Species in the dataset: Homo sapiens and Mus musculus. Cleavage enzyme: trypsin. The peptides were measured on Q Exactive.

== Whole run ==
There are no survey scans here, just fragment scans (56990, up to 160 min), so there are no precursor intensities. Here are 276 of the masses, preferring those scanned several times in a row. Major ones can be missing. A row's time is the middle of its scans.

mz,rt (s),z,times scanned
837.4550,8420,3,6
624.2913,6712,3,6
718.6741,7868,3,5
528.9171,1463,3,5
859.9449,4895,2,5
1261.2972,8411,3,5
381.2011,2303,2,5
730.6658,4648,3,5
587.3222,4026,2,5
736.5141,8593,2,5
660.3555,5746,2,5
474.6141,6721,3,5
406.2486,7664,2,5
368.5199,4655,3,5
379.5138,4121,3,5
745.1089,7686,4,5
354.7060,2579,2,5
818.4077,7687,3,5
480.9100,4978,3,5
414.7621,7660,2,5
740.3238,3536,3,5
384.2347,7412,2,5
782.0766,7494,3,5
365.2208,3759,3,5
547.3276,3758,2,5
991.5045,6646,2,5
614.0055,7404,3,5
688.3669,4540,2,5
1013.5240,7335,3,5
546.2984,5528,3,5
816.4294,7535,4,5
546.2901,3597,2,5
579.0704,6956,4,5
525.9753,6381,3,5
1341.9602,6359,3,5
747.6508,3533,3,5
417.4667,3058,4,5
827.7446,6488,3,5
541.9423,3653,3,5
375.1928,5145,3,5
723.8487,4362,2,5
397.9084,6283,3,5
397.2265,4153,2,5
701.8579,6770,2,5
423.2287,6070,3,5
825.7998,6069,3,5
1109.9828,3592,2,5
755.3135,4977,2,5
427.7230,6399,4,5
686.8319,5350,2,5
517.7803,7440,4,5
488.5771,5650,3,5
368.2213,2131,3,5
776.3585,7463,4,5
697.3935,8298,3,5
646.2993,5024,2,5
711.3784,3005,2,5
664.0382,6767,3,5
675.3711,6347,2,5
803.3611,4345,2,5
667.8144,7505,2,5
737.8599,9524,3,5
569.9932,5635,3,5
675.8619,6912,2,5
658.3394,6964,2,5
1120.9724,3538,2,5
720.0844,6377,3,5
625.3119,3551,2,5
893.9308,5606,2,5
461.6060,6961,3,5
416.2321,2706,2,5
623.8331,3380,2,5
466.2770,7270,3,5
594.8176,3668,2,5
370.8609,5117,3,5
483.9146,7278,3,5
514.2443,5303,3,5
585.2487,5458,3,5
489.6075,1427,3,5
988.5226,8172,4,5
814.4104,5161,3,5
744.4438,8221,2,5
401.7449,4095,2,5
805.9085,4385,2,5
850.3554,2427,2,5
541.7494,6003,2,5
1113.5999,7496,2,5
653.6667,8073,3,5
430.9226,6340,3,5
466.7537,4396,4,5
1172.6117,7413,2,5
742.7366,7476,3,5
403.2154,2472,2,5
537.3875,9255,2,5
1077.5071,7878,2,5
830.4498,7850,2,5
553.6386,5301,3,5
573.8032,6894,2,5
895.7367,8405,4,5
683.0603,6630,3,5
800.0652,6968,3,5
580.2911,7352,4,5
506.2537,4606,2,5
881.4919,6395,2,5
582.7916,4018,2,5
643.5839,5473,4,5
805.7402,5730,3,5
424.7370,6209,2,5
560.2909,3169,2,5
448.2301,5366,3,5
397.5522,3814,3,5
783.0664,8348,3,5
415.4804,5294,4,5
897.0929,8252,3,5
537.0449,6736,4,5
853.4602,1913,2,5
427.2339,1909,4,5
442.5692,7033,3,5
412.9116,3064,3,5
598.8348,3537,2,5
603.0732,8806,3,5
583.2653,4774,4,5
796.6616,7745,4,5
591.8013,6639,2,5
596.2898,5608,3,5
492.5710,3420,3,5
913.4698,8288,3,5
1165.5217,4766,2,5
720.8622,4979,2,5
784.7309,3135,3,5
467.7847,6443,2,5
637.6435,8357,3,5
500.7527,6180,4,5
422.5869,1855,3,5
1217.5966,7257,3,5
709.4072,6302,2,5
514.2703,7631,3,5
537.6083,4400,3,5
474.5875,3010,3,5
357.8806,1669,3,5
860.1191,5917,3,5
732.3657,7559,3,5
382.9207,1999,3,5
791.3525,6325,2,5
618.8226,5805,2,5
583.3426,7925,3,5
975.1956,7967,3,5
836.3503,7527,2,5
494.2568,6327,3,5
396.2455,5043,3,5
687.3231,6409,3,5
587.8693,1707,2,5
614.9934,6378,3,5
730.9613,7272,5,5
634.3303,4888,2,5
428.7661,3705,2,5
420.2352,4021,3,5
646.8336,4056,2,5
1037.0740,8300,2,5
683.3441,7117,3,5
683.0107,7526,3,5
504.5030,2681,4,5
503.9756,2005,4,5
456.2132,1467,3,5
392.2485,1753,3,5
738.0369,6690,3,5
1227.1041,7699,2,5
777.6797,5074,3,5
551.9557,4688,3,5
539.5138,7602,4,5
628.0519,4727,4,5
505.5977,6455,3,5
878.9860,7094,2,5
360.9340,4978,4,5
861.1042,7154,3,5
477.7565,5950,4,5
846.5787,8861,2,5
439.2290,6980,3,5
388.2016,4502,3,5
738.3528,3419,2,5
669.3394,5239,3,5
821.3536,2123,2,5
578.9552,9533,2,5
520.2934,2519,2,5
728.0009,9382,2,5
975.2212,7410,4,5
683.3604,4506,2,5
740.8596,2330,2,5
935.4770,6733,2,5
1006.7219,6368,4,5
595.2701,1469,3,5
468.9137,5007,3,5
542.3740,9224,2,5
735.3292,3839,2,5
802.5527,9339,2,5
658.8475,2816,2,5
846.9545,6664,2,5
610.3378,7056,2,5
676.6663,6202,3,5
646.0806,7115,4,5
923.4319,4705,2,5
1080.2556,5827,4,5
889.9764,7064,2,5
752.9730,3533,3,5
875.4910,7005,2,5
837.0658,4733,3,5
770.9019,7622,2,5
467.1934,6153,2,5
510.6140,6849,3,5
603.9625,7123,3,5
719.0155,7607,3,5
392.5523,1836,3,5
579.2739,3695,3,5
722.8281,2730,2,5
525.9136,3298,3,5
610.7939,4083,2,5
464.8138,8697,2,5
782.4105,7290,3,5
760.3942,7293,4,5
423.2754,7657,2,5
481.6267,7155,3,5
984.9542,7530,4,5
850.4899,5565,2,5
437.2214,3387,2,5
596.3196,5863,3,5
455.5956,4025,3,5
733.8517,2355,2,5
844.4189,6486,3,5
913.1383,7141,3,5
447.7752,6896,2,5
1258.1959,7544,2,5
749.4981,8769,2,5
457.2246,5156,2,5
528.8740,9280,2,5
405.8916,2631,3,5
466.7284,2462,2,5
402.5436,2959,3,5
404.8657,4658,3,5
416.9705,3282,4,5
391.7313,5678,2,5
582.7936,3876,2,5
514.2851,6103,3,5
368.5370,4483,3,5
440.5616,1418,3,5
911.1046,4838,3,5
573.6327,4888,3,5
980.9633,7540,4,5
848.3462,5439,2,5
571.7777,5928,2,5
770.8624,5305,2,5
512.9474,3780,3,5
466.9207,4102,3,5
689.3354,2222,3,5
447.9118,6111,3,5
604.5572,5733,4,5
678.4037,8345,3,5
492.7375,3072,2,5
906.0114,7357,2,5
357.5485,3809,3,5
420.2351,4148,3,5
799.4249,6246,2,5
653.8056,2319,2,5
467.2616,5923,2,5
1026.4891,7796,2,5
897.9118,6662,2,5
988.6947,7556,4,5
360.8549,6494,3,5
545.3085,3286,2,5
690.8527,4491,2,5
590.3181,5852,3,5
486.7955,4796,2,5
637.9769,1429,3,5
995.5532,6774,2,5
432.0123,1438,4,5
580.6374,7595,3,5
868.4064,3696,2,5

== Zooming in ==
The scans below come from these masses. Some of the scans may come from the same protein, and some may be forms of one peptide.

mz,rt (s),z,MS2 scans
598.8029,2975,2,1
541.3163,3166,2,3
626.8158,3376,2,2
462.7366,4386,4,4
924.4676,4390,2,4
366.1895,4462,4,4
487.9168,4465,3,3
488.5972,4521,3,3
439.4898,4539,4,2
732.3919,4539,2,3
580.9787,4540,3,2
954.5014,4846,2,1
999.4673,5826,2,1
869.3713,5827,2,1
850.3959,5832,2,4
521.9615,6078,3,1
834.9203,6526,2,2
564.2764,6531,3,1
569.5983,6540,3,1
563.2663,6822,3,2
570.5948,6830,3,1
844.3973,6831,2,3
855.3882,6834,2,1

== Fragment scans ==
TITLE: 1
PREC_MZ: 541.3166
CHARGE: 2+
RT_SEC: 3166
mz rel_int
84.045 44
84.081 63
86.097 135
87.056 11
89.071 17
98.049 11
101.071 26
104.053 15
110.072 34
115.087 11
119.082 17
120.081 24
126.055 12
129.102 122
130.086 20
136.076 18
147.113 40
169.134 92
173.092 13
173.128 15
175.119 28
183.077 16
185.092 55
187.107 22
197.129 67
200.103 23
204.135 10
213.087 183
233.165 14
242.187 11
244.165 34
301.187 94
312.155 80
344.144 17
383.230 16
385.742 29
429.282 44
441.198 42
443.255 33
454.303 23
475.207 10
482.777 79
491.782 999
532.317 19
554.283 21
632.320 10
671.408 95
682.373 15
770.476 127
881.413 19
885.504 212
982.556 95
Likeliest peptide: VPDVEIKGPK
Posterior probability: 99%
Protein: Neuroblast differentiation-associated protein AHNAK (AHNAK, Q09666)
Identified fragments: 84.045 is E-H2O immonium, 84.081 is K-NH3 immonium, 86.097 is L/I immonium, 129.102 is y1-H2O, 130.086 is y1-NH3, 147.113 is y1, 169.134 is a2, 185.092 is int PD-CO, 197.129 is b2, 213.087 is int PD, 242.187 is int IK, 244.165 is y2, 301.187 is y3, 312.155 is b3, 344.144 is int DVE, 385.742 is y7^2+, 429.282 is y4, 441.198 is int PDVE, 443.255 is y8^2+, 482.777 is y9-H2O^2+, 491.782 is y9^2+, 554.283 is int PDVEI, 671.408 is y6, 682.373 is int PDVEIK, 770.476 is y7, 885.504 is y8, 982.556 is y9

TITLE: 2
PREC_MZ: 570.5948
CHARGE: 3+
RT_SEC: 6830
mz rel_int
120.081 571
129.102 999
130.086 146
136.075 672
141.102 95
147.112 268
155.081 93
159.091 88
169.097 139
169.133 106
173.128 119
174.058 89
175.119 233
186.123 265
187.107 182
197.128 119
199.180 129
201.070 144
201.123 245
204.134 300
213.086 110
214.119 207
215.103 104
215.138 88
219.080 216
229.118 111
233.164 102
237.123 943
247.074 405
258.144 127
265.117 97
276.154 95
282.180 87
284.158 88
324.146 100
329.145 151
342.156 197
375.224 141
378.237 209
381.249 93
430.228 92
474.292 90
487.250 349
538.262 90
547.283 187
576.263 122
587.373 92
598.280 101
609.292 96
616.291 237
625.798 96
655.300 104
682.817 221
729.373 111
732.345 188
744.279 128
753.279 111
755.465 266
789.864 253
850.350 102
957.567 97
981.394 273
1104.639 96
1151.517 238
Likeliest peptide: MDVNVGDIDIEGPEGK with a sodium ion in place of a proton (+21.982 Da) (unlocalised)
Posterior probability: 90%
Protein: Neuroblast differentiation-associated protein AHNAK (AHNAK, Q09666)
Identified fragments: 129.102 is y1-H2O, 130.086 is y1-NH3, 147.112 is y1, 186.123 is y2-H2O, 187.107 is y2-NH3, 204.134 is y2, 219.080 is a2, 247.074 is b2, 329.145 is int DVN, 430.228 is y4, 487.250 is y5, 576.263 is y11^2+, 598.280 is y6-H2O, 616.291 is y6, 625.798 is y12^2+, 682.817 is y13^2+, 729.373 is y7, 732.345 is y14^2+, 789.864 is y15^2+, 981.394 is b9, 1151.517 is y11

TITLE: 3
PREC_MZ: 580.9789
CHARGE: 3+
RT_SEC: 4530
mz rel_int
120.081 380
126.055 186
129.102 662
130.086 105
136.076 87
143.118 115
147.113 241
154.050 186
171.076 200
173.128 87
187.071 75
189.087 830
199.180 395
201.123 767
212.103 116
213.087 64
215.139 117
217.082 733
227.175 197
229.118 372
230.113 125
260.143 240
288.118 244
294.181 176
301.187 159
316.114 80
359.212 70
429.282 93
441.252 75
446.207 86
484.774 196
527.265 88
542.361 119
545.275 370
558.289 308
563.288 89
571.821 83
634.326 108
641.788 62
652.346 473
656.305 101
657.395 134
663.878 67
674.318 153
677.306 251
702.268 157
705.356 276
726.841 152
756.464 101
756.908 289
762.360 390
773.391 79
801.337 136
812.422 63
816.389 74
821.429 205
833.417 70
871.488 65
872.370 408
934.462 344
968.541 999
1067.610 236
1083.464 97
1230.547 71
Likeliest peptide: VEGEMKVPDVDIKGPK
Posterior probability: 99%
Protein: Neuroblast differentiation-associated protein AHNAK (AHNAK, Q09666)
Identified fragments: 129.102 is y1-H2O, 130.086 is y1-NH3, 147.113 is y1, 201.123 is a2, 229.118 is b2, 301.187 is y3, 316.114 is int EGE, 359.212 is int MKV, 429.282 is y4, 446.207 is int GEMK, 484.774 is y9^2+, 542.361 is y5, 656.305 is b6-H2O, 657.395 is y6, 663.878 is y12^2+, 674.318 is b6, 756.464 is y7, 756.908 is y14^2+, 773.391 is b7, 812.422 is y15-H2O^2+, 821.429 is y15^2+, 871.488 is y8, 968.541 is y9, 1067.610 is y10

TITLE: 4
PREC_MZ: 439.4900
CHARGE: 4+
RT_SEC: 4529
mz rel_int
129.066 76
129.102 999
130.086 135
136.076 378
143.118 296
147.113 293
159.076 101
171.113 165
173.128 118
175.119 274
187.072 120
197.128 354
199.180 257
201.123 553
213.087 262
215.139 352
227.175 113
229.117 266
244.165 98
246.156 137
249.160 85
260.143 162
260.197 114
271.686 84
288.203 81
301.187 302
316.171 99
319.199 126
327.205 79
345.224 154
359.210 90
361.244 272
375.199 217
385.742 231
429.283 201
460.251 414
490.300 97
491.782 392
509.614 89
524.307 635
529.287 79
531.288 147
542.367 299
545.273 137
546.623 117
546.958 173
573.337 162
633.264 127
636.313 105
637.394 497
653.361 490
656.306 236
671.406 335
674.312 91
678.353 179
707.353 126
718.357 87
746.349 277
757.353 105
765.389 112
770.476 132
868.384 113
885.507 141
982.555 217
Relative to scan 1, this peptide measures about 673.31 Da heavier. Shared peaks include scan 1's y3, y4, y6, y7, y7^2+, y8, y9 and y9^2+.
Likeliest peptide: VEGEMKVPDVEIKGPK
Posterior probability: 99%
Protein: Neuroblast differentiation-associated protein AHNAK (AHNAK, Q09666)
Identified fragments: 129.102 is y1-H2O, 130.086 is y1-NH3, 147.113 is y1, 201.123 is a2, 229.117 is b2, 244.165 is y2, 271.686 is y5^2+, 301.187 is y3, 327.205 is y6-H2O^2+, 359.210 is int MKV, 385.742 is y7^2+, 429.283 is y4, 491.782 is y9^2+, 509.614 is y14^3+, 542.367 is y5, 656.306 is b6-H2O, 671.406 is y6, 674.312 is b6, 770.476 is y7, 885.507 is y8, 982.555 is y9

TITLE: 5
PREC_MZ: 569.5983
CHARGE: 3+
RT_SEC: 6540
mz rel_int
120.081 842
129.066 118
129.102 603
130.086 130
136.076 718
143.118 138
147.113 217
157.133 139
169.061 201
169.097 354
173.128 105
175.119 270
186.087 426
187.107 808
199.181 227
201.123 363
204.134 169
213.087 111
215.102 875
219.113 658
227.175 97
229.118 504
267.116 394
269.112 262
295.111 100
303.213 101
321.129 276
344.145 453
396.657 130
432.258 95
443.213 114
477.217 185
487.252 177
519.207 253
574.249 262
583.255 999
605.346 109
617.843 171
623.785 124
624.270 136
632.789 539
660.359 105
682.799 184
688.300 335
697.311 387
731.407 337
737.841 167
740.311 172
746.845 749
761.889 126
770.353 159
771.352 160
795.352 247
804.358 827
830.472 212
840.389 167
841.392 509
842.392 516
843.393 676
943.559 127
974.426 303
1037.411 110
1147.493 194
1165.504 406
Likeliest peptide: VDVEVPDVSLEGPEGK plus a calcium ion in place of two protons (+37.947 Da), site not determined
Posterior probability: 90%
Protein: Neuroblast differentiation-associated protein AHNAK (AHNAK, Q09666)
Identified fragments: 129.102 is y1-H2O, 130.086 is y1-NH3, 147.113 is y1, 187.107 is a2, 204.134 is y2, 215.102 is b2, 344.145 is int DVE, 443.213 is b4, 487.252 is y5, 574.249 is y11-H2O^2+, 583.255 is y11^2+, 623.785 is y12-H2O^2+, 624.270 is y12-NH3^2+, 632.789 is y12^2+, 688.300 is y13-H2O^2+, 697.311 is y13^2+, 737.841 is y14-H2O^2+, 746.845 is y14^2+, 795.352 is y15-H2O^2+, 804.358 is y15^2+, 1147.493 is y11-H2O, 1165.504 is y11

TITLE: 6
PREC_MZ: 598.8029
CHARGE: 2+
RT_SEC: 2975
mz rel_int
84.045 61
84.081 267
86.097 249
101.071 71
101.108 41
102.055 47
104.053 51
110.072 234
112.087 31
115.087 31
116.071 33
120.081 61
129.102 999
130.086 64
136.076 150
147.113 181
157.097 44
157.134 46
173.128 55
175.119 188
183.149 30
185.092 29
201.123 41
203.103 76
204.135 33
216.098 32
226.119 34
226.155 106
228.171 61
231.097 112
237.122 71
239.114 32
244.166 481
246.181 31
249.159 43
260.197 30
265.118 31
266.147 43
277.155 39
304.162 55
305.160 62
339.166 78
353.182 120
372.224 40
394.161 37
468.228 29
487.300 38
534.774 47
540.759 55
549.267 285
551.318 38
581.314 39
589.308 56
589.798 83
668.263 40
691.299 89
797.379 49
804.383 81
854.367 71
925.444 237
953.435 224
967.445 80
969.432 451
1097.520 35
Likeliest peptide: VKGDMDVSVPK plus a sodium ion in place of a proton (+21.982 Da), site not determined
Posterior probability: 90%
Protein: Neuroblast differentiation-associated protein AHNAK (AHNAK, Q09666)
Identified fragments: 84.081 is K-NH3 immonium, 101.108 is K immonium, 104.053 is M immonium, 129.102 is y1-H2O, 130.086 is y1-NH3, 147.113 is y1, 226.155 is y2-H2O, 228.171 is b2, 244.166 is y2, 540.759 is y10-NH3^2+, 549.267 is y10^2+, 589.798 is parent-H2O^2+, 668.263 is b6, 797.379 is y7, 854.367 is b8, 925.444 is a9, 953.435 is b9, 969.432 is y9, 1097.520 is y10

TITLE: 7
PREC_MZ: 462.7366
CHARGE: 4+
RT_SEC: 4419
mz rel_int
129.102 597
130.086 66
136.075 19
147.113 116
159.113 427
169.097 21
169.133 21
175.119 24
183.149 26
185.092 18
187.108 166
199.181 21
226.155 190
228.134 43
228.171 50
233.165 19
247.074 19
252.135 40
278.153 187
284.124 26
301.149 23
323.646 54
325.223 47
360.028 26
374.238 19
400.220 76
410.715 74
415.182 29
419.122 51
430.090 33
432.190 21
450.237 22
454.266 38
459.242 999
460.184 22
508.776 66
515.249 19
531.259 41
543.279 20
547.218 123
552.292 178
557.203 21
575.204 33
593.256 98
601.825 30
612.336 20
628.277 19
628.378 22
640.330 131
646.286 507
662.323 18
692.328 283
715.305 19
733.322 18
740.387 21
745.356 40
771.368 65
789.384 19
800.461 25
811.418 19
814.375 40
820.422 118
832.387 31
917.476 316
Likeliest peptide: VKGDMDVSVPKVEGEMK
Posterior probability: 99%
Protein: Neuroblast differentiation-associated protein AHNAK (AHNAK, Q09666)
Identified fragments: 129.102 is y1-H2O, 130.086 is y1-NH3, 147.113 is y1, 159.113 is int VS-CO, 169.097 is int VS-H2O, 187.108 is int VS, 226.155 is int PK, 228.171 is b2, 247.074 is int DM, 278.153 is y2, 301.149 is int KGD, 323.646 is b6^2+, 325.223 is int VPK, 400.220 is b4, 410.715 is y7^2+, 415.182 is int VEGE, 419.122 is int GDMD, 432.190 is int KGDM, 450.237 is y8-H2O^2+, 454.266 is int PKVE, 459.242 is y8^2+, 508.776 is y9^2+, 531.259 is b5, 552.292 is y10^2+, 593.256 is y5, 601.825 is y11^2+, 628.277 is b6-H2O, 640.330 is int PKVEGE, 646.286 is b6, 692.328 is y6, 745.356 is b7, 814.375 is b8-H2O, 820.422 is y7, 832.387 is b8, 917.476 is y8

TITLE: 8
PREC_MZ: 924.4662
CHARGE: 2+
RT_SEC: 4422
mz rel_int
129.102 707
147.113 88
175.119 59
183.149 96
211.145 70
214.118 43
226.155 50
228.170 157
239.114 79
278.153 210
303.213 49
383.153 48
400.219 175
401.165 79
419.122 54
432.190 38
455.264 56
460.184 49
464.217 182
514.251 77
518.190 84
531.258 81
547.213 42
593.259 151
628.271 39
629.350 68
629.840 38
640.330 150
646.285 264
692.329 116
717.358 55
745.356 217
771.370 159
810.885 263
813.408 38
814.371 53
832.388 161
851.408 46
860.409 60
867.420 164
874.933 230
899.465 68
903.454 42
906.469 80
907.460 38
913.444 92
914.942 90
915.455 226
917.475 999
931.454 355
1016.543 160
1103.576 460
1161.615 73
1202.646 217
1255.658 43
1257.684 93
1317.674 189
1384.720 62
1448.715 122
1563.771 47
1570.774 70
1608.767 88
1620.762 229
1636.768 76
The same neutral mass as scan 7, in a different charge state and at about the same time. Recurring here: scan 7's b6, b7, b8, y1, y2, y5, y6 and y8.
Likeliest peptide: VKGDMDVSVPKVEGEMK
Posterior probability: 99%
Protein: Neuroblast differentiation-associated protein AHNAK (AHNAK, Q09666)
Identified fragments: 129.102 is y1-H2O, 147.113 is y1, 211.145 is b2-NH3, 226.155 is int PK, 228.170 is b2, 278.153 is y2, 400.219 is b4, 419.122 is int GDMD, 432.190 is int KGDM, 464.217 is y4, 531.258 is b5, 593.259 is y5, 628.271 is b6-H2O, 640.330 is int PKVEGE, 646.285 is b6, 692.329 is y6, 717.358 is a7, 745.356 is b7, 810.885 is y15^2+, 814.371 is b8-H2O, 832.388 is b8, 851.408 is b16^2+, 874.933 is y16^2+, 899.465 is y8-H2O, 903.454 is a9, 913.444 is b9-H2O, 915.455 is parent-H2O^2+, 917.475 is y8, 931.454 is b9, 1016.543 is y9, 1103.576 is y10, 1202.646 is y11, 1317.674 is y12, 1384.720 is b13, 1448.715 is y13, 1570.774 is b15, 1620.762 is y15

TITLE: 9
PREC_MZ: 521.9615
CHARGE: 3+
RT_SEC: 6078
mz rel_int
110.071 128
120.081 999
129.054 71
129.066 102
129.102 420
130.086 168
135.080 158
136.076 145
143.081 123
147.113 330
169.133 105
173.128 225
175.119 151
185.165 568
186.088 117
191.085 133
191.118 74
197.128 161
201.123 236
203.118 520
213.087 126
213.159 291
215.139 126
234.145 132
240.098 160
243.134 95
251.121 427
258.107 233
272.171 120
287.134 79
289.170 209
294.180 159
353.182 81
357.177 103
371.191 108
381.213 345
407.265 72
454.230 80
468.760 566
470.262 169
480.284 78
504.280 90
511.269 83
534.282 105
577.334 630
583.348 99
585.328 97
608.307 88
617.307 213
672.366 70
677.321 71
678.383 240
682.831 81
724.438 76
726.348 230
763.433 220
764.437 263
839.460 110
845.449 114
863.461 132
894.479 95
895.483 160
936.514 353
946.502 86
Likeliest peptide: APKISMPDVDLHLK
Posterior probability: 90%
Protein: Neuroblast differentiation-associated protein AHNAK (AHNAK, Q09666)
Identified fragments: 110.071 is H immonium, 129.102 is y1-H2O, 130.086 is y1-NH3, 147.113 is y1, 197.128 is b4-NH3^2+, 468.760 is y8^2+, 480.284 is b5-NH3, 534.282 is y9^2+, 724.438 is y6, 839.460 is y7, 936.514 is y8

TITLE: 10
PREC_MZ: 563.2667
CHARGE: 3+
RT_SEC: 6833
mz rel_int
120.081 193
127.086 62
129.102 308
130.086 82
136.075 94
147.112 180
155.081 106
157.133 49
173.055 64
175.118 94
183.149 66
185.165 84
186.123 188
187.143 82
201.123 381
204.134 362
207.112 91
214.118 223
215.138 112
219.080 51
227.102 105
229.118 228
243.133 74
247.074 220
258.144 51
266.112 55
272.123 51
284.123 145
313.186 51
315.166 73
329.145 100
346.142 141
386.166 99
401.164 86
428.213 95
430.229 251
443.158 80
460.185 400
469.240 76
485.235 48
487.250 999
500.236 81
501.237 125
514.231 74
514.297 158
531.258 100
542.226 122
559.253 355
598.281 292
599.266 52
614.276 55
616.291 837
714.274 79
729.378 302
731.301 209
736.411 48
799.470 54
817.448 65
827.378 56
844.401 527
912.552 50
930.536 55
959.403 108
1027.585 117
Relative to scan 2, the neutral mass is about 21.98 Da lighter. The peaks in common include that scan's b2, y1, y2, y4, y5, y6 and y7. Shifted by that mass: that scan's b9 to 959.403.
Likeliest peptide: MDVNVGDIDIEGPEGK
Posterior probability: 99%
Protein: Neuroblast differentiation-associated protein AHNAK (AHNAK, Q09666)
Identified fragments: 127.086 is int GP-CO, 129.102 is y1-H2O, 130.086 is y1-NH3, 147.112 is y1, 155.081 is int GP, 173.055 is int GD, 186.123 is y2-H2O, 201.123 is int DI-CO, 204.134 is y2, 214.118 is int VN, 215.138 is int IE-CO, 219.080 is a2, 227.102 is int PE, 229.118 is int DI, 243.133 is int IE, 247.074 is b2, 266.112 is int EGP-H2O, 272.123 is int VGD, 284.123 is int EGP, 313.186 is int VNV, 315.166 is y3-H2O, 329.145 is int DVN, 346.142 is b3, 386.166 is int NVGD, 401.164 is int GDID, 428.213 is int DVNV, 430.229 is y4, 443.158 is b4-NH3, 460.185 is b4, 469.240 is y5-H2O, 487.250 is y5, 531.258 is a5, 542.226 is b5-NH3, 559.253 is b5, 598.281 is y6-H2O, 599.266 is y6-NH3, 616.291 is y6, 714.274 is b7-NH3, 729.378 is y7, 731.301 is b7, 827.378 is y8-NH3, 959.403 is b9

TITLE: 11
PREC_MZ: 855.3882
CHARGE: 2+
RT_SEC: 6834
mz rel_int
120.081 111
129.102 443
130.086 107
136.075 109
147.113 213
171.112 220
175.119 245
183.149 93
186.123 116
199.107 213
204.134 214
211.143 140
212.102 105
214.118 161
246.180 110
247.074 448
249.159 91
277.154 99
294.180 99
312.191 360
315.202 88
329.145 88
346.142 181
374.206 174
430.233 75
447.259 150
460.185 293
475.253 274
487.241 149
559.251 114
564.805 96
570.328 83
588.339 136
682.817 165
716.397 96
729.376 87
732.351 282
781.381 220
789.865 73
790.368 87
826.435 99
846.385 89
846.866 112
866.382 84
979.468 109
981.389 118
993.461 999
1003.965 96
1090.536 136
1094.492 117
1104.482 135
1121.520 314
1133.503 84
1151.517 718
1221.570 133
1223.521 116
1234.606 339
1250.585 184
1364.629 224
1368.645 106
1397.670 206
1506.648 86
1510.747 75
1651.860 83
Likeliest peptide: not identified

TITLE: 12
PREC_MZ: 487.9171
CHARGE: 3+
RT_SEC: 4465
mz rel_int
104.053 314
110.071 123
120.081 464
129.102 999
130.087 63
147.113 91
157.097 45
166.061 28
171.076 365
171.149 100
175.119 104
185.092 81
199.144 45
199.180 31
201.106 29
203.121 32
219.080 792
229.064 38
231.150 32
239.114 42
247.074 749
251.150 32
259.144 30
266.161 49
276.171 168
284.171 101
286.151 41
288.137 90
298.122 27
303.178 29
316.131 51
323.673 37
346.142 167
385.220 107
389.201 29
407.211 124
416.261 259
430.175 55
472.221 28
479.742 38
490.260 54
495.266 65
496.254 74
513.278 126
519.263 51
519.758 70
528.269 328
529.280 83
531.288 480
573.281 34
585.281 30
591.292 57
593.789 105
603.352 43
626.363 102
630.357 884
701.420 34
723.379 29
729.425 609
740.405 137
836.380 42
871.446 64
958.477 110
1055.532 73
Likeliest peptide: FKMPSMNIQTHK
Posterior probability: 99%
Protein: Neuroblast differentiation-associated protein AHNAK (AHNAK, Q09666)
Identified fragments: 104.053 is M immonium, 110.071 is H immonium, 120.081 is F immonium, 129.102 is y1-H2O, 130.087 is y1-NH3, 147.113 is y1, 259.144 is b2-NH3, 266.161 is y2-H2O, 276.171 is b2, 284.171 is y2, 298.122 is int MPS-H2O, 316.131 is int MPS, 385.220 is y3, 389.201 is b3-H2O, 407.211 is b3, 430.175 is int PSMN, 479.742 is y8^2+, 495.266 is y4-H2O, 496.254 is y4-NH3, 513.278 is y4, 519.263 is y9-H2O^2+, 519.758 is y9-NH3^2+, 528.269 is y9^2+, 573.281 is b5-H2O, 585.281 is y10-NH3^2+, 591.292 is b5, 593.789 is y10^2+, 626.363 is y5, 723.379 is y6-NH3, 740.405 is y6, 836.380 is b7, 871.446 is y7, 958.477 is y8, 1055.532 is y9

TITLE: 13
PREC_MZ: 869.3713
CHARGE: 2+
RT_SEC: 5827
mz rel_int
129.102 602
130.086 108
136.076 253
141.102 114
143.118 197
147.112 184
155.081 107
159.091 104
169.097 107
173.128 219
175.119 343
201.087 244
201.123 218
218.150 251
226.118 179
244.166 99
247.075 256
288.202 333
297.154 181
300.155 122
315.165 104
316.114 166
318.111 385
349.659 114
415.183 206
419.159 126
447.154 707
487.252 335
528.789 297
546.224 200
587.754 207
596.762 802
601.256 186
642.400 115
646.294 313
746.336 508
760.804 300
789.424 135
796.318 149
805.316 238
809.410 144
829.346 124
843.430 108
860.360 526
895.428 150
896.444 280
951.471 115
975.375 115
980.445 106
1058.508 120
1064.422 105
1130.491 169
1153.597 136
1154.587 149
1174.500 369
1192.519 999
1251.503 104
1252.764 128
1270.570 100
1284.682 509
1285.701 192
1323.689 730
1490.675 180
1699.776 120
Likeliest peptide: MDAEVPDVNIEGPDAK and a calcium ion in place of two protons (+37.947 Da), position not fixed by the fragments
Posterior probability: 90%
Protein: Neuroblast differentiation-associated protein AHNAK (AHNAK, Q09666)
Identified fragments: 129.102 is y1-H2O, 130.086 is y1-NH3, 147.112 is y1, 155.081 is int GP, 201.087 is int AE, 201.123 is y2-NH3, 218.150 is y2, 247.075 is b2, 300.155 is int AEV, 315.165 is y3-H2O, 316.114 is int DAE, 318.111 is b3, 415.183 is int DAEV, 419.159 is a4, 447.154 is b4, 487.252 is y5, 546.224 is b5, 587.754 is y11-H2O^2+, 596.762 is y11^2+, 646.294 is y12^2+, 746.336 is y14^2+, 843.430 is y8, 860.360 is parent-H2O^2+, 1174.500 is y11-H2O, 1192.519 is y11, 1251.503 is b11

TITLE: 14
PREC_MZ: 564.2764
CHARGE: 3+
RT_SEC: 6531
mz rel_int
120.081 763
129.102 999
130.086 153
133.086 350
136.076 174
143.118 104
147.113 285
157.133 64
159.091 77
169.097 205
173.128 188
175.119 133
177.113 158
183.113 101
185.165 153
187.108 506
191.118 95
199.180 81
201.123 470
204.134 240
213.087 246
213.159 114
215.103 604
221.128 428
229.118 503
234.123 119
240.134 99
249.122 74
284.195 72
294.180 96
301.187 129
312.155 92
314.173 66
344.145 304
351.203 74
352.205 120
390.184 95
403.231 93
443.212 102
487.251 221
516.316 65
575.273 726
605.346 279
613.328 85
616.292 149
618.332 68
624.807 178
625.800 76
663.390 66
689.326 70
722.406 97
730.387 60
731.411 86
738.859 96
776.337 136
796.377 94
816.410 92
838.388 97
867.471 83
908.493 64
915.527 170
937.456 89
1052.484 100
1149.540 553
Against scan 5, the neutral mass is about 15.97 Da lighter. The peaks in common include scan 5's b2, b4, y1, y2 and y5. Moved by the same mass, divided by the ion's charge: that scan's y11 to 1149.540, y11^2+ to 575.273, y12^2+ to 624.807, y13^2+ to 689.326, y14^2+ to 738.859.
Likeliest peptide: VDVEVPDVSLEGPEGK and a sodium ion in place of a proton (+21.982 Da), position not fixed by the fragments
Posterior probability: 90%
Protein: Neuroblast differentiation-associated protein AHNAK (AHNAK, Q09666)
Identified fragments: 129.102 is y1-H2O, 130.086 is y1-NH3, 147.113 is y1, 187.108 is a2, 204.134 is y2, 215.103 is b2, 314.173 is b3, 344.145 is int DVE, 443.212 is b4, 487.251 is y5, 575.273 is y11^2+, 616.292 is y6, 624.807 is y12^2+, 689.326 is y13^2+, 738.859 is y14^2+, 776.337 is b7, 796.377 is y15^2+, 816.410 is y8, 1052.484 is y10, 1149.540 is y11

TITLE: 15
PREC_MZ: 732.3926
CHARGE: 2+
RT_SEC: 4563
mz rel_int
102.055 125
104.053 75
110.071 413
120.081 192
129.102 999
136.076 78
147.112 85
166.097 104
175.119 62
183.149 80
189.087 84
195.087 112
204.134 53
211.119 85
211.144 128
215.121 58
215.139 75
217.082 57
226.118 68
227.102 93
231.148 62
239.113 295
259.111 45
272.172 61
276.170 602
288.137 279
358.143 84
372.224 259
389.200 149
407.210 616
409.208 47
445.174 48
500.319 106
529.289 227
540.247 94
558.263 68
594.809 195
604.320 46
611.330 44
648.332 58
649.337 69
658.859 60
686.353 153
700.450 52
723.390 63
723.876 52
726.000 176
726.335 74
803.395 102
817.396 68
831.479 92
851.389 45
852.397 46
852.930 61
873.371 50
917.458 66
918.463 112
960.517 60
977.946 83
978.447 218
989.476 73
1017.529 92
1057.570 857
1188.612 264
Likeliest peptide: FKMPEMSIKPQK
Posterior probability: 99%
Protein: Neuroblast differentiation-associated protein AHNAK (AHNAK, Q09666)
Identified fragments: 102.055 is E immonium, 104.053 is M immonium, 120.081 is F immonium, 129.102 is y1-H2O, 147.112 is y1, 226.118 is int PQ, 227.102 is int PE, 276.170 is b2, 358.143 is int MPE, 372.224 is y3, 389.200 is b3-H2O, 407.210 is b3, 445.174 is int PEMS, 500.319 is y4, 529.289 is y9^2+, 594.809 is y10^2+, 658.859 is y11^2+, 686.353 is int PEMSIK, 723.390 is parent-H2O^2+, 723.876 is parent-NH3^2+, 831.479 is y7, 960.517 is y8, 1057.570 is y9, 1188.612 is y10

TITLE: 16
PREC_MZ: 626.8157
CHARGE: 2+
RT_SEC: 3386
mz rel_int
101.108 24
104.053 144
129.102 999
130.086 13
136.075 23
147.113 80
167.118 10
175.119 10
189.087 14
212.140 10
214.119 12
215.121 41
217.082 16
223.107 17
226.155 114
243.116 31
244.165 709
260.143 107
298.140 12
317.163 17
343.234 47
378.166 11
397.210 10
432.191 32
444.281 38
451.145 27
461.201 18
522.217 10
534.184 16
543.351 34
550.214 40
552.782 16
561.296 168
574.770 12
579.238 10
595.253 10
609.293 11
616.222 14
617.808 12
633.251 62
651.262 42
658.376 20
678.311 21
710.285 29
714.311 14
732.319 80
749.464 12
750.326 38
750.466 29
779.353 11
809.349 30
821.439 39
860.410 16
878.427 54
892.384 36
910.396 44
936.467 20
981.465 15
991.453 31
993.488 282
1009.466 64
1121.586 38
Likeliest peptide: MKGDYDVTVPK
Posterior probability: 99%
Protein: Neuroblast differentiation-associated protein AHNAK (AHNAK, Q09666)
Identified fragments: 101.108 is K immonium, 104.053 is M immonium, 129.102 is y1-H2O, 130.086 is y1-NH3, 136.075 is Y immonium, 147.113 is y1, 226.155 is y2-H2O, 243.116 is b2-NH3, 244.165 is y2, 260.143 is b2, 317.163 is b3, 343.234 is y3, 378.166 is int YDV, 432.191 is b4, 444.281 is y4, 451.145 is int GDYD, 543.351 is y5, 552.782 is y10-NH3^2+, 561.296 is y10^2+, 595.253 is b5, 617.808 is parent-H2O^2+, 658.376 is y6, 710.285 is b6, 809.349 is b7, 821.439 is y7, 892.384 is b8-H2O, 910.396 is b8, 936.467 is y8, 981.465 is a9, 991.453 is b9-H2O, 993.488 is y9, 1009.466 is b9, 1121.586 is y10

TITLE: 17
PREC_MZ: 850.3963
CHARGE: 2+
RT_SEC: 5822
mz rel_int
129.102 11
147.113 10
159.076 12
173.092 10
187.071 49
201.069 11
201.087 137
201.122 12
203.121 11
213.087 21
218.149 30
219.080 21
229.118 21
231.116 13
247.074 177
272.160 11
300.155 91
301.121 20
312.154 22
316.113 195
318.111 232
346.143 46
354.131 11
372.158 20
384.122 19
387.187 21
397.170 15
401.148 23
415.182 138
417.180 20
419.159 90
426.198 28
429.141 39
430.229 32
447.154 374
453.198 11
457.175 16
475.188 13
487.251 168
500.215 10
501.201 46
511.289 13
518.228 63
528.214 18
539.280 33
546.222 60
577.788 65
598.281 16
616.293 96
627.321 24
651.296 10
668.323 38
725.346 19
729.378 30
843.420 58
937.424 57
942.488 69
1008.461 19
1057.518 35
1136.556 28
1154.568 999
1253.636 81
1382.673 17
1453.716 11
Compared with scan 13, the neutral mass is about 37.95 Da lighter. Recurring here: that scan's b2, b3, b4, b5, y1, y2, y5 and y8. Moved by the same mass, divided by the ion's charge: scan 13's y11 to 1154.568, y11^2+ to 577.788, y12^2+ to 627.321.
Likeliest peptide: MDAEVPDVNIEGPDAK
Posterior probability: 99%
Protein: Neuroblast differentiation-associated protein AHNAK (AHNAK, Q09666)
Identified fragments: 129.102 is y1-H2O, 147.113 is y1, 159.076 is int DA-CO, 173.092 is int AE-CO, 187.071 is int DA, 201.087 is int AE, 201.122 is y2-NH3, 213.087 is int PD, 218.149 is y2, 219.080 is a2, 229.118 is int EV, 247.074 is b2, 300.155 is int AEV, 312.154 is int VPD, 316.113 is int DAE, 318.111 is b3, 415.182 is int DAEV, 419.159 is a4, 426.198 is int PDVN, 429.141 is b4-H2O, 430.229 is y4, 447.154 is b4, 487.251 is y5, 518.228 is a5, 528.214 is b5-H2O, 539.280 is int PDVNI, 546.222 is b5, 577.788 is y11^2+, 598.281 is y6-H2O, 616.293 is y6, 627.321 is y12^2+, 668.323 is int PDVNIE, 729.378 is y7, 843.420 is y8, 942.488 is y9, 1057.518 is y10, 1136.556 is y11-H2O, 1154.568 is y11, 1253.636 is y12, 1382.673 is y13, 1453.716 is y14

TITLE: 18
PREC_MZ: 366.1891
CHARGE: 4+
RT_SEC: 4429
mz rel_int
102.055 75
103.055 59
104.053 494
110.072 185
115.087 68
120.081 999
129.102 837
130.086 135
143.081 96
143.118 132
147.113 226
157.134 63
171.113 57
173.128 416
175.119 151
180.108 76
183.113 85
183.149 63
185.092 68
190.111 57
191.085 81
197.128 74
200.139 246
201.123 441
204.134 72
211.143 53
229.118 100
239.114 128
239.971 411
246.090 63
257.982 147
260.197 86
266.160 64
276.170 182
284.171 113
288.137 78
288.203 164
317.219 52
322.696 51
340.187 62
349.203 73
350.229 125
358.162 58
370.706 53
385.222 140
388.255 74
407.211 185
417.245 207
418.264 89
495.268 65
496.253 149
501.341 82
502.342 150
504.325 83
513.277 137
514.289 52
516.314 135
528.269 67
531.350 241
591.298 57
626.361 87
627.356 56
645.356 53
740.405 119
The same neutral mass as scan 12, at another charge. Recurring here: scan 12's b5, y1, y2, y3, y4, y5, y6 and y9^2+.
Likeliest peptide: FKMPSMNIQTHK
Posterior probability: 99%
Protein: Neuroblast differentiation-associated protein AHNAK (AHNAK, Q09666)
Identified fragments: 104.053 is M immonium, 110.072 is H immonium, 120.081 is F immonium, 129.102 is y1-H2O, 130.086 is y1-NH3, 147.113 is y1, 266.160 is y2-H2O, 276.170 is b2, 284.171 is y2, 370.706 is y6^2+, 385.222 is y3, 407.211 is b3, 495.268 is y4-H2O, 496.253 is y4-NH3, 513.277 is y4, 528.269 is y9^2+, 591.298 is b5, 626.361 is y5, 740.405 is y6

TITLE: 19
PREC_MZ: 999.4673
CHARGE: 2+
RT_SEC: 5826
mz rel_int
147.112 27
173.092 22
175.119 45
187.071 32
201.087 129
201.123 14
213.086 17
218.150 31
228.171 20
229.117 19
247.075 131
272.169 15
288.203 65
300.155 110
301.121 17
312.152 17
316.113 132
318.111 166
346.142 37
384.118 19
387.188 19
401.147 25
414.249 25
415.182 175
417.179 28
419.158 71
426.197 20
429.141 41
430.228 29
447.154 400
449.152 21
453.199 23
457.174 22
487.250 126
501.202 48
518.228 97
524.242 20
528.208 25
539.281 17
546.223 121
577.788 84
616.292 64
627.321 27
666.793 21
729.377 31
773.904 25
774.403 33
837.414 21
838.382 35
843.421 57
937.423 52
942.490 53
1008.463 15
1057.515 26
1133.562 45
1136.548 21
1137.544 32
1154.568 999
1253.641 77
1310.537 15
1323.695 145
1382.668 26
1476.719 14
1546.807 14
Compared with scan 17, this peptide measures about 298.14 Da heavier. Shared peaks include that scan's y7, y8, y9, y10, y11, y11^2+, y12 and y12^2+.
Likeliest peptide: GPKM(+15.99)DAEVPDVNIEGPDAK
Posterior probability: 90%
Protein: Neuroblast differentiation-associated protein AHNAK (AHNAK, Q09666)
Identified fragments: 147.112 is y1, 173.092 is int AE-CO, 187.071 is int DA, 201.087 is int AE, 201.123 is y2-NH3, 213.086 is int PD, 218.150 is y2, 229.117 is int EV, 300.155 is int AEV, 312.152 is int VPD, 316.113 is int DAE, 415.182 is int DAEV, 426.197 is int PDVN, 430.228 is y4, 487.250 is y5, 528.208 is b5-NH3, 539.281 is int PDVNI, 577.788 is y11^2+, 616.292 is y6, 627.321 is y12^2+, 729.377 is y7, 843.421 is y8, 942.490 is y9, 1057.515 is y10, 1136.548 is y11-H2O, 1154.568 is y11, 1253.641 is y12, 1382.668 is b13

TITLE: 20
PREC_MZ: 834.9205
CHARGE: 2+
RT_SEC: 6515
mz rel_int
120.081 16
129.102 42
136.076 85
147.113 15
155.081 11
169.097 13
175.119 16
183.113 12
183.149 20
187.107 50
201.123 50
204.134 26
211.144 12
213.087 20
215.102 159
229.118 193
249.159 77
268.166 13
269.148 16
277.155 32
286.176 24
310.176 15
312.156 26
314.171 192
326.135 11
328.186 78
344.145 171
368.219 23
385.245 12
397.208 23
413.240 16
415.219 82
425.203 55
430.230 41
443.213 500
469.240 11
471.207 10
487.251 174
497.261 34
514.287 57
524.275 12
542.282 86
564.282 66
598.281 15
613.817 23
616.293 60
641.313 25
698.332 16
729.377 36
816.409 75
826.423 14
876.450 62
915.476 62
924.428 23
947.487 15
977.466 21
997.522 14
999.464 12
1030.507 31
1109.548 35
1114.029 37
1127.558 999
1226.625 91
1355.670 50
Compared with scan 14, the neutral mass is about 21.98 Da lighter. Recurring here: scan 14's b2, b3, b4, y1, y2, y5, y6 and y8. Shifted by that mass, divided by the ion's charge: scan 14's y10 to 1030.507, y11 to 1127.558, y11^2+ to 564.282, y12^2+ to 613.817.
Likeliest peptide: VDVEVPDVSLEGPEGK
Posterior probability: 99%
Protein: Neuroblast differentiation-associated protein AHNAK (AHNAK, Q09666)
Identified fragments: 129.102 is y1-H2O, 147.113 is y1, 155.081 is int GP, 183.113 is int SL-H2O, 187.107 is a2, 201.123 is int SL, 204.134 is y2, 213.087 is int PD, 215.102 is b2, 229.118 is int VE, 286.176 is a3, 310.176 is int VEV-H2O, 312.156 is int VPD, 314.171 is b3, 326.135 is int DVE-H2O, 328.186 is int VEV, 344.145 is int DVE, 397.208 is int LEGP, 415.219 is a4, 425.203 is b4-H2O, 430.230 is y4, 443.213 is b4, 469.240 is y5-H2O, 487.251 is y5, 514.287 is a5, 524.275 is b5-H2O, 542.282 is b5, 564.282 is y11^2+, 598.281 is y6-H2O, 613.817 is y12^2+, 616.293 is y6, 641.313 is int PDVSLE, 729.377 is y7, 816.409 is y8, 915.476 is y9, 1030.507 is y10, 1109.548 is y11-H2O, 1127.558 is y11, 1226.625 is y12, 1355.670 is y13

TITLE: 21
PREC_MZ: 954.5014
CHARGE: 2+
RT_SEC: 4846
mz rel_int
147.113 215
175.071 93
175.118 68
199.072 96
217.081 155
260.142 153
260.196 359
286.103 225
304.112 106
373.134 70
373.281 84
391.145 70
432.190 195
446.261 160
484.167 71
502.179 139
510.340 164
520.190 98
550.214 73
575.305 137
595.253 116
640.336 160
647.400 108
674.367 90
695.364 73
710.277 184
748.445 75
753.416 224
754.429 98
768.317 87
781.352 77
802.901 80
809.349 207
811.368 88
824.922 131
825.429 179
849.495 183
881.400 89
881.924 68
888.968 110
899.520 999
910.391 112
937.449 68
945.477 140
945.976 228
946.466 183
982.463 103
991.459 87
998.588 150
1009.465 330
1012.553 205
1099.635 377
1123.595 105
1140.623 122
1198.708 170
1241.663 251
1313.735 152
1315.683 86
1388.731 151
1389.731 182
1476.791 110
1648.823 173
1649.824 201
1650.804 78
Relative to scan 16, the neutral mass is about 655.37 Da heavier. Recurring here: that scan's b2, b4, b5, b6, b7, b8, b9 and y1. Shifted by that mass: that scan's y2 to 899.520 (y8 here), y3 to 998.588 (y9 here), y4 to 1099.635 (y10 here), y5 to 1198.708 (y11 here), y6 to 1313.735 (y12 here).
Likeliest peptide: MKGDYDVTVPKVEGEIK
Posterior probability: 90%
Protein: Neuroblast differentiation-associated protein AHNAK (AHNAK, Q09666)
Identified fragments: 147.113 is y1, 260.142 is b2, 260.196 is y2, 432.190 is b4, 446.261 is y4, 575.305 is y5, 595.253 is b5, 674.367 is y6, 710.277 is b6, 781.352 is a7, 809.349 is b7, 824.922 is y15^2+, 825.429 is y15^2+ isotope, 888.968 is y16^2+, 899.520 is y8, 910.391 is b8, 945.477 is parent-H2O^2+, 945.976 is parent-NH3^2+, 991.459 is b9-H2O, 998.588 is y9, 1009.465 is b9, 1099.635 is y10, 1198.708 is y11, 1313.735 is y12, 1315.683 is b12-H2O, 1476.791 is y13, 1648.823 is y15, 1649.824 is y15 isotope

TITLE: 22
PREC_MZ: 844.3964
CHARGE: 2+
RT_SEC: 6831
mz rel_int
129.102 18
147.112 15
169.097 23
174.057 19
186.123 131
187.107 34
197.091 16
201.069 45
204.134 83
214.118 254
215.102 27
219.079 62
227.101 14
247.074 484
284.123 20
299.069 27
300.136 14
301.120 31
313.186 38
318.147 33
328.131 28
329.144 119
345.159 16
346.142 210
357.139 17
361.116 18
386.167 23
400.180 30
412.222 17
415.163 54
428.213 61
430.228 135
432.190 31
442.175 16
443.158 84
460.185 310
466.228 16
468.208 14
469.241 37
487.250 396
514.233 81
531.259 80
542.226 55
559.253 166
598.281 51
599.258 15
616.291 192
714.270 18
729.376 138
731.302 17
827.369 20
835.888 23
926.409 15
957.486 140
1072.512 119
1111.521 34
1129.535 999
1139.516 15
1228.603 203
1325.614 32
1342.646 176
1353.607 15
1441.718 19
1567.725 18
Same neutral mass as scan 10, in a different charge state and at about the same time. Shared peaks include that scan's b5, b7, y1, y2, y4, y5, y6 and y7.
Likeliest peptide: MDVNVGDIDIEGPEGK
Posterior probability: 99%
Protein: Neuroblast differentiation-associated protein AHNAK (AHNAK, Q09666)
Identified fragments: 129.102 is y1-H2O, 147.112 is y1, 186.123 is y2-H2O, 187.107 is y2-NH3, 204.134 is y2, 214.118 is int VN, 215.102 is int DV, 219.079 is a2, 227.101 is int PE, 247.074 is b2, 284.123 is int EGP, 313.186 is int VNV, 318.147 is a3, 328.131 is b3-H2O, 329.144 is int DVN, 346.142 is b3, 386.167 is int NVGD, 412.222 is y4-H2O, 428.213 is int DVNV, 430.228 is y4, 432.190 is a4, 442.175 is b4-H2O, 443.158 is b4-NH3, 460.185 is b4, 469.241 is y5-H2O, 487.250 is y5, 531.259 is a5, 542.226 is b5-NH3, 559.253 is b5, 598.281 is y6-H2O, 616.291 is y6, 714.270 is b7-NH3, 729.376 is y7, 731.302 is b7, 835.888 is parent-NH3^2+, 957.486 is y9, 1111.521 is y11-H2O, 1129.535 is y11, 1228.603 is y12, 1325.614 is y13-NH3, 1342.646 is y13, 1441.718 is y14

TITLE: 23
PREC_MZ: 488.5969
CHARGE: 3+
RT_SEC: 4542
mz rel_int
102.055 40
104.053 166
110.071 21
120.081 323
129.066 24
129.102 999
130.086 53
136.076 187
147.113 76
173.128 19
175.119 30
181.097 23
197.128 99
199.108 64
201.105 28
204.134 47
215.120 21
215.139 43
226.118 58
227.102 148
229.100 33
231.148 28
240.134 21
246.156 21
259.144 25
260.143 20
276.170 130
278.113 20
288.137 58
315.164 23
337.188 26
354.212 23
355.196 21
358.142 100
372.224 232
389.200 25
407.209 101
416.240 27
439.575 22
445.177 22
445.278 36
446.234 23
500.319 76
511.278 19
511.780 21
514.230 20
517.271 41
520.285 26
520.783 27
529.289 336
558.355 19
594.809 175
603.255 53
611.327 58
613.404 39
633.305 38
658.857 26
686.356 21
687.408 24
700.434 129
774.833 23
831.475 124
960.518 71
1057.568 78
Same neutral mass as scan 15, in a different charge state and at about the same time. Recurring here: that scan's y3, y4, y7, y8, y9, y9^2+, y10^2+ and y11^2+.
Likeliest peptide: FKMPEMSIKPQK
Posterior probability: 99%
Protein: Neuroblast differentiation-associated protein AHNAK (AHNAK, Q09666)
Identified fragments: 102.055 is E immonium, 104.053 is M immonium, 120.081 is F immonium, 129.102 is y1-H2O, 130.086 is y1-NH3, 147.113 is y1, 199.108 is int PE-CO, 201.105 is int MP-CO, 226.118 is int PQ, 227.102 is int PE, 229.100 is int MP, 259.144 is b2-NH3, 260.143 is int KM, 276.170 is b2, 354.212 is y3-H2O, 355.196 is y3-NH3, 358.142 is int MPE, 372.224 is y3, 389.200 is b3-H2O, 407.209 is b3, 416.240 is y7^2+, 439.575 is y11^3+, 445.177 is int PEMS, 500.319 is y4, 520.285 is y9-H2O^2+, 520.783 is y9-H2O^2+ isotope, 529.289 is y9^2+, 594.809 is y10^2+, 613.404 is y5, 633.305 is b5, 658.857 is y11^2+, 686.356 is int PEMSIK, 700.434 is y6, 831.475 is y7, 960.518 is y8, 1057.568 is y9

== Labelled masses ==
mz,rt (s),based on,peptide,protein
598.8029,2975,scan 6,"VKGDMDVSVPK plus a sodium ion in place of a proton (+21.982 Da), site not determined",AHNAK
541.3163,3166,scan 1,VPDVEIKGPK,AHNAK
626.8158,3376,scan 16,MKGDYDVTVPK,AHNAK
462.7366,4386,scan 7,VKGDMDVSVPKVEGEMK,AHNAK
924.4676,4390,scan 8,VKGDMDVSVPKVEGEMK,AHNAK
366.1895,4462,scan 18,FKMPSMNIQTHK,AHNAK
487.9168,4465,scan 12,FKMPSMNIQTHK,AHNAK
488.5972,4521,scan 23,FKMPEMSIKPQK,AHNAK
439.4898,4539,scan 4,VEGEMKVPDVEIKGPK,AHNAK
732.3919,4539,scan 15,FKMPEMSIKPQK,AHNAK
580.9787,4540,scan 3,VEGEMKVPDVDIKGPK,AHNAK
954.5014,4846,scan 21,MKGDYDVTVPKVEGEIK,AHNAK
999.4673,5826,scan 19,GPKM(+15.99)DAEVPDVNIEGPDAK,AHNAK
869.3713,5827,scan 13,"MDAEVPDVNIEGPDAK plus a calcium ion in place of two protons (+37.947 Da), site not determined",AHNAK
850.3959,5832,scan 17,MDAEVPDVNIEGPDAK,AHNAK
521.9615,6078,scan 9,APKISMPDVDLHLK,AHNAK
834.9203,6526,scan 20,VDVEVPDVSLEGPEGK,AHNAK
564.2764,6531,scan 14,"VDVEVPDVSLEGPEGK and a sodium ion in place of a proton (+21.982 Da), position not fixed by the fragments",AHNAK
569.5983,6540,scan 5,VDVEVPDVSLEGPEGK + a calcium ion in place of two protons (+37.947 Da) (site open),AHNAK
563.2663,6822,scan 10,MDVNVGDIDIEGPEGK,AHNAK
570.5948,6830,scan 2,"MDVNVGDIDIEGPEGK plus a sodium ion in place of a proton (+21.982 Da), site not determined",AHNAK
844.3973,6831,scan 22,MDVNVGDIDIEGPEGK,AHNAK
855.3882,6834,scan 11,unknown,-

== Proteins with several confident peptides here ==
- Scans 1, 2, 3, 4, 5, 6, 7, 8, 9, 10, 12, 13, 14, 15, 16, 17, 18, 19, 20, 21, 22 and 23: 14 peptides of Neuroblast differentiation-associated protein AHNAK (AHNAK, Q09666). These scans cover residues 1220-1235, 1290-1305, 1348-1363, 1415-1433, 1439-1450, 1465-1481, 1567-1578, 1620-1635, 1650-1663 and 1667-1683 of its 5890 residues.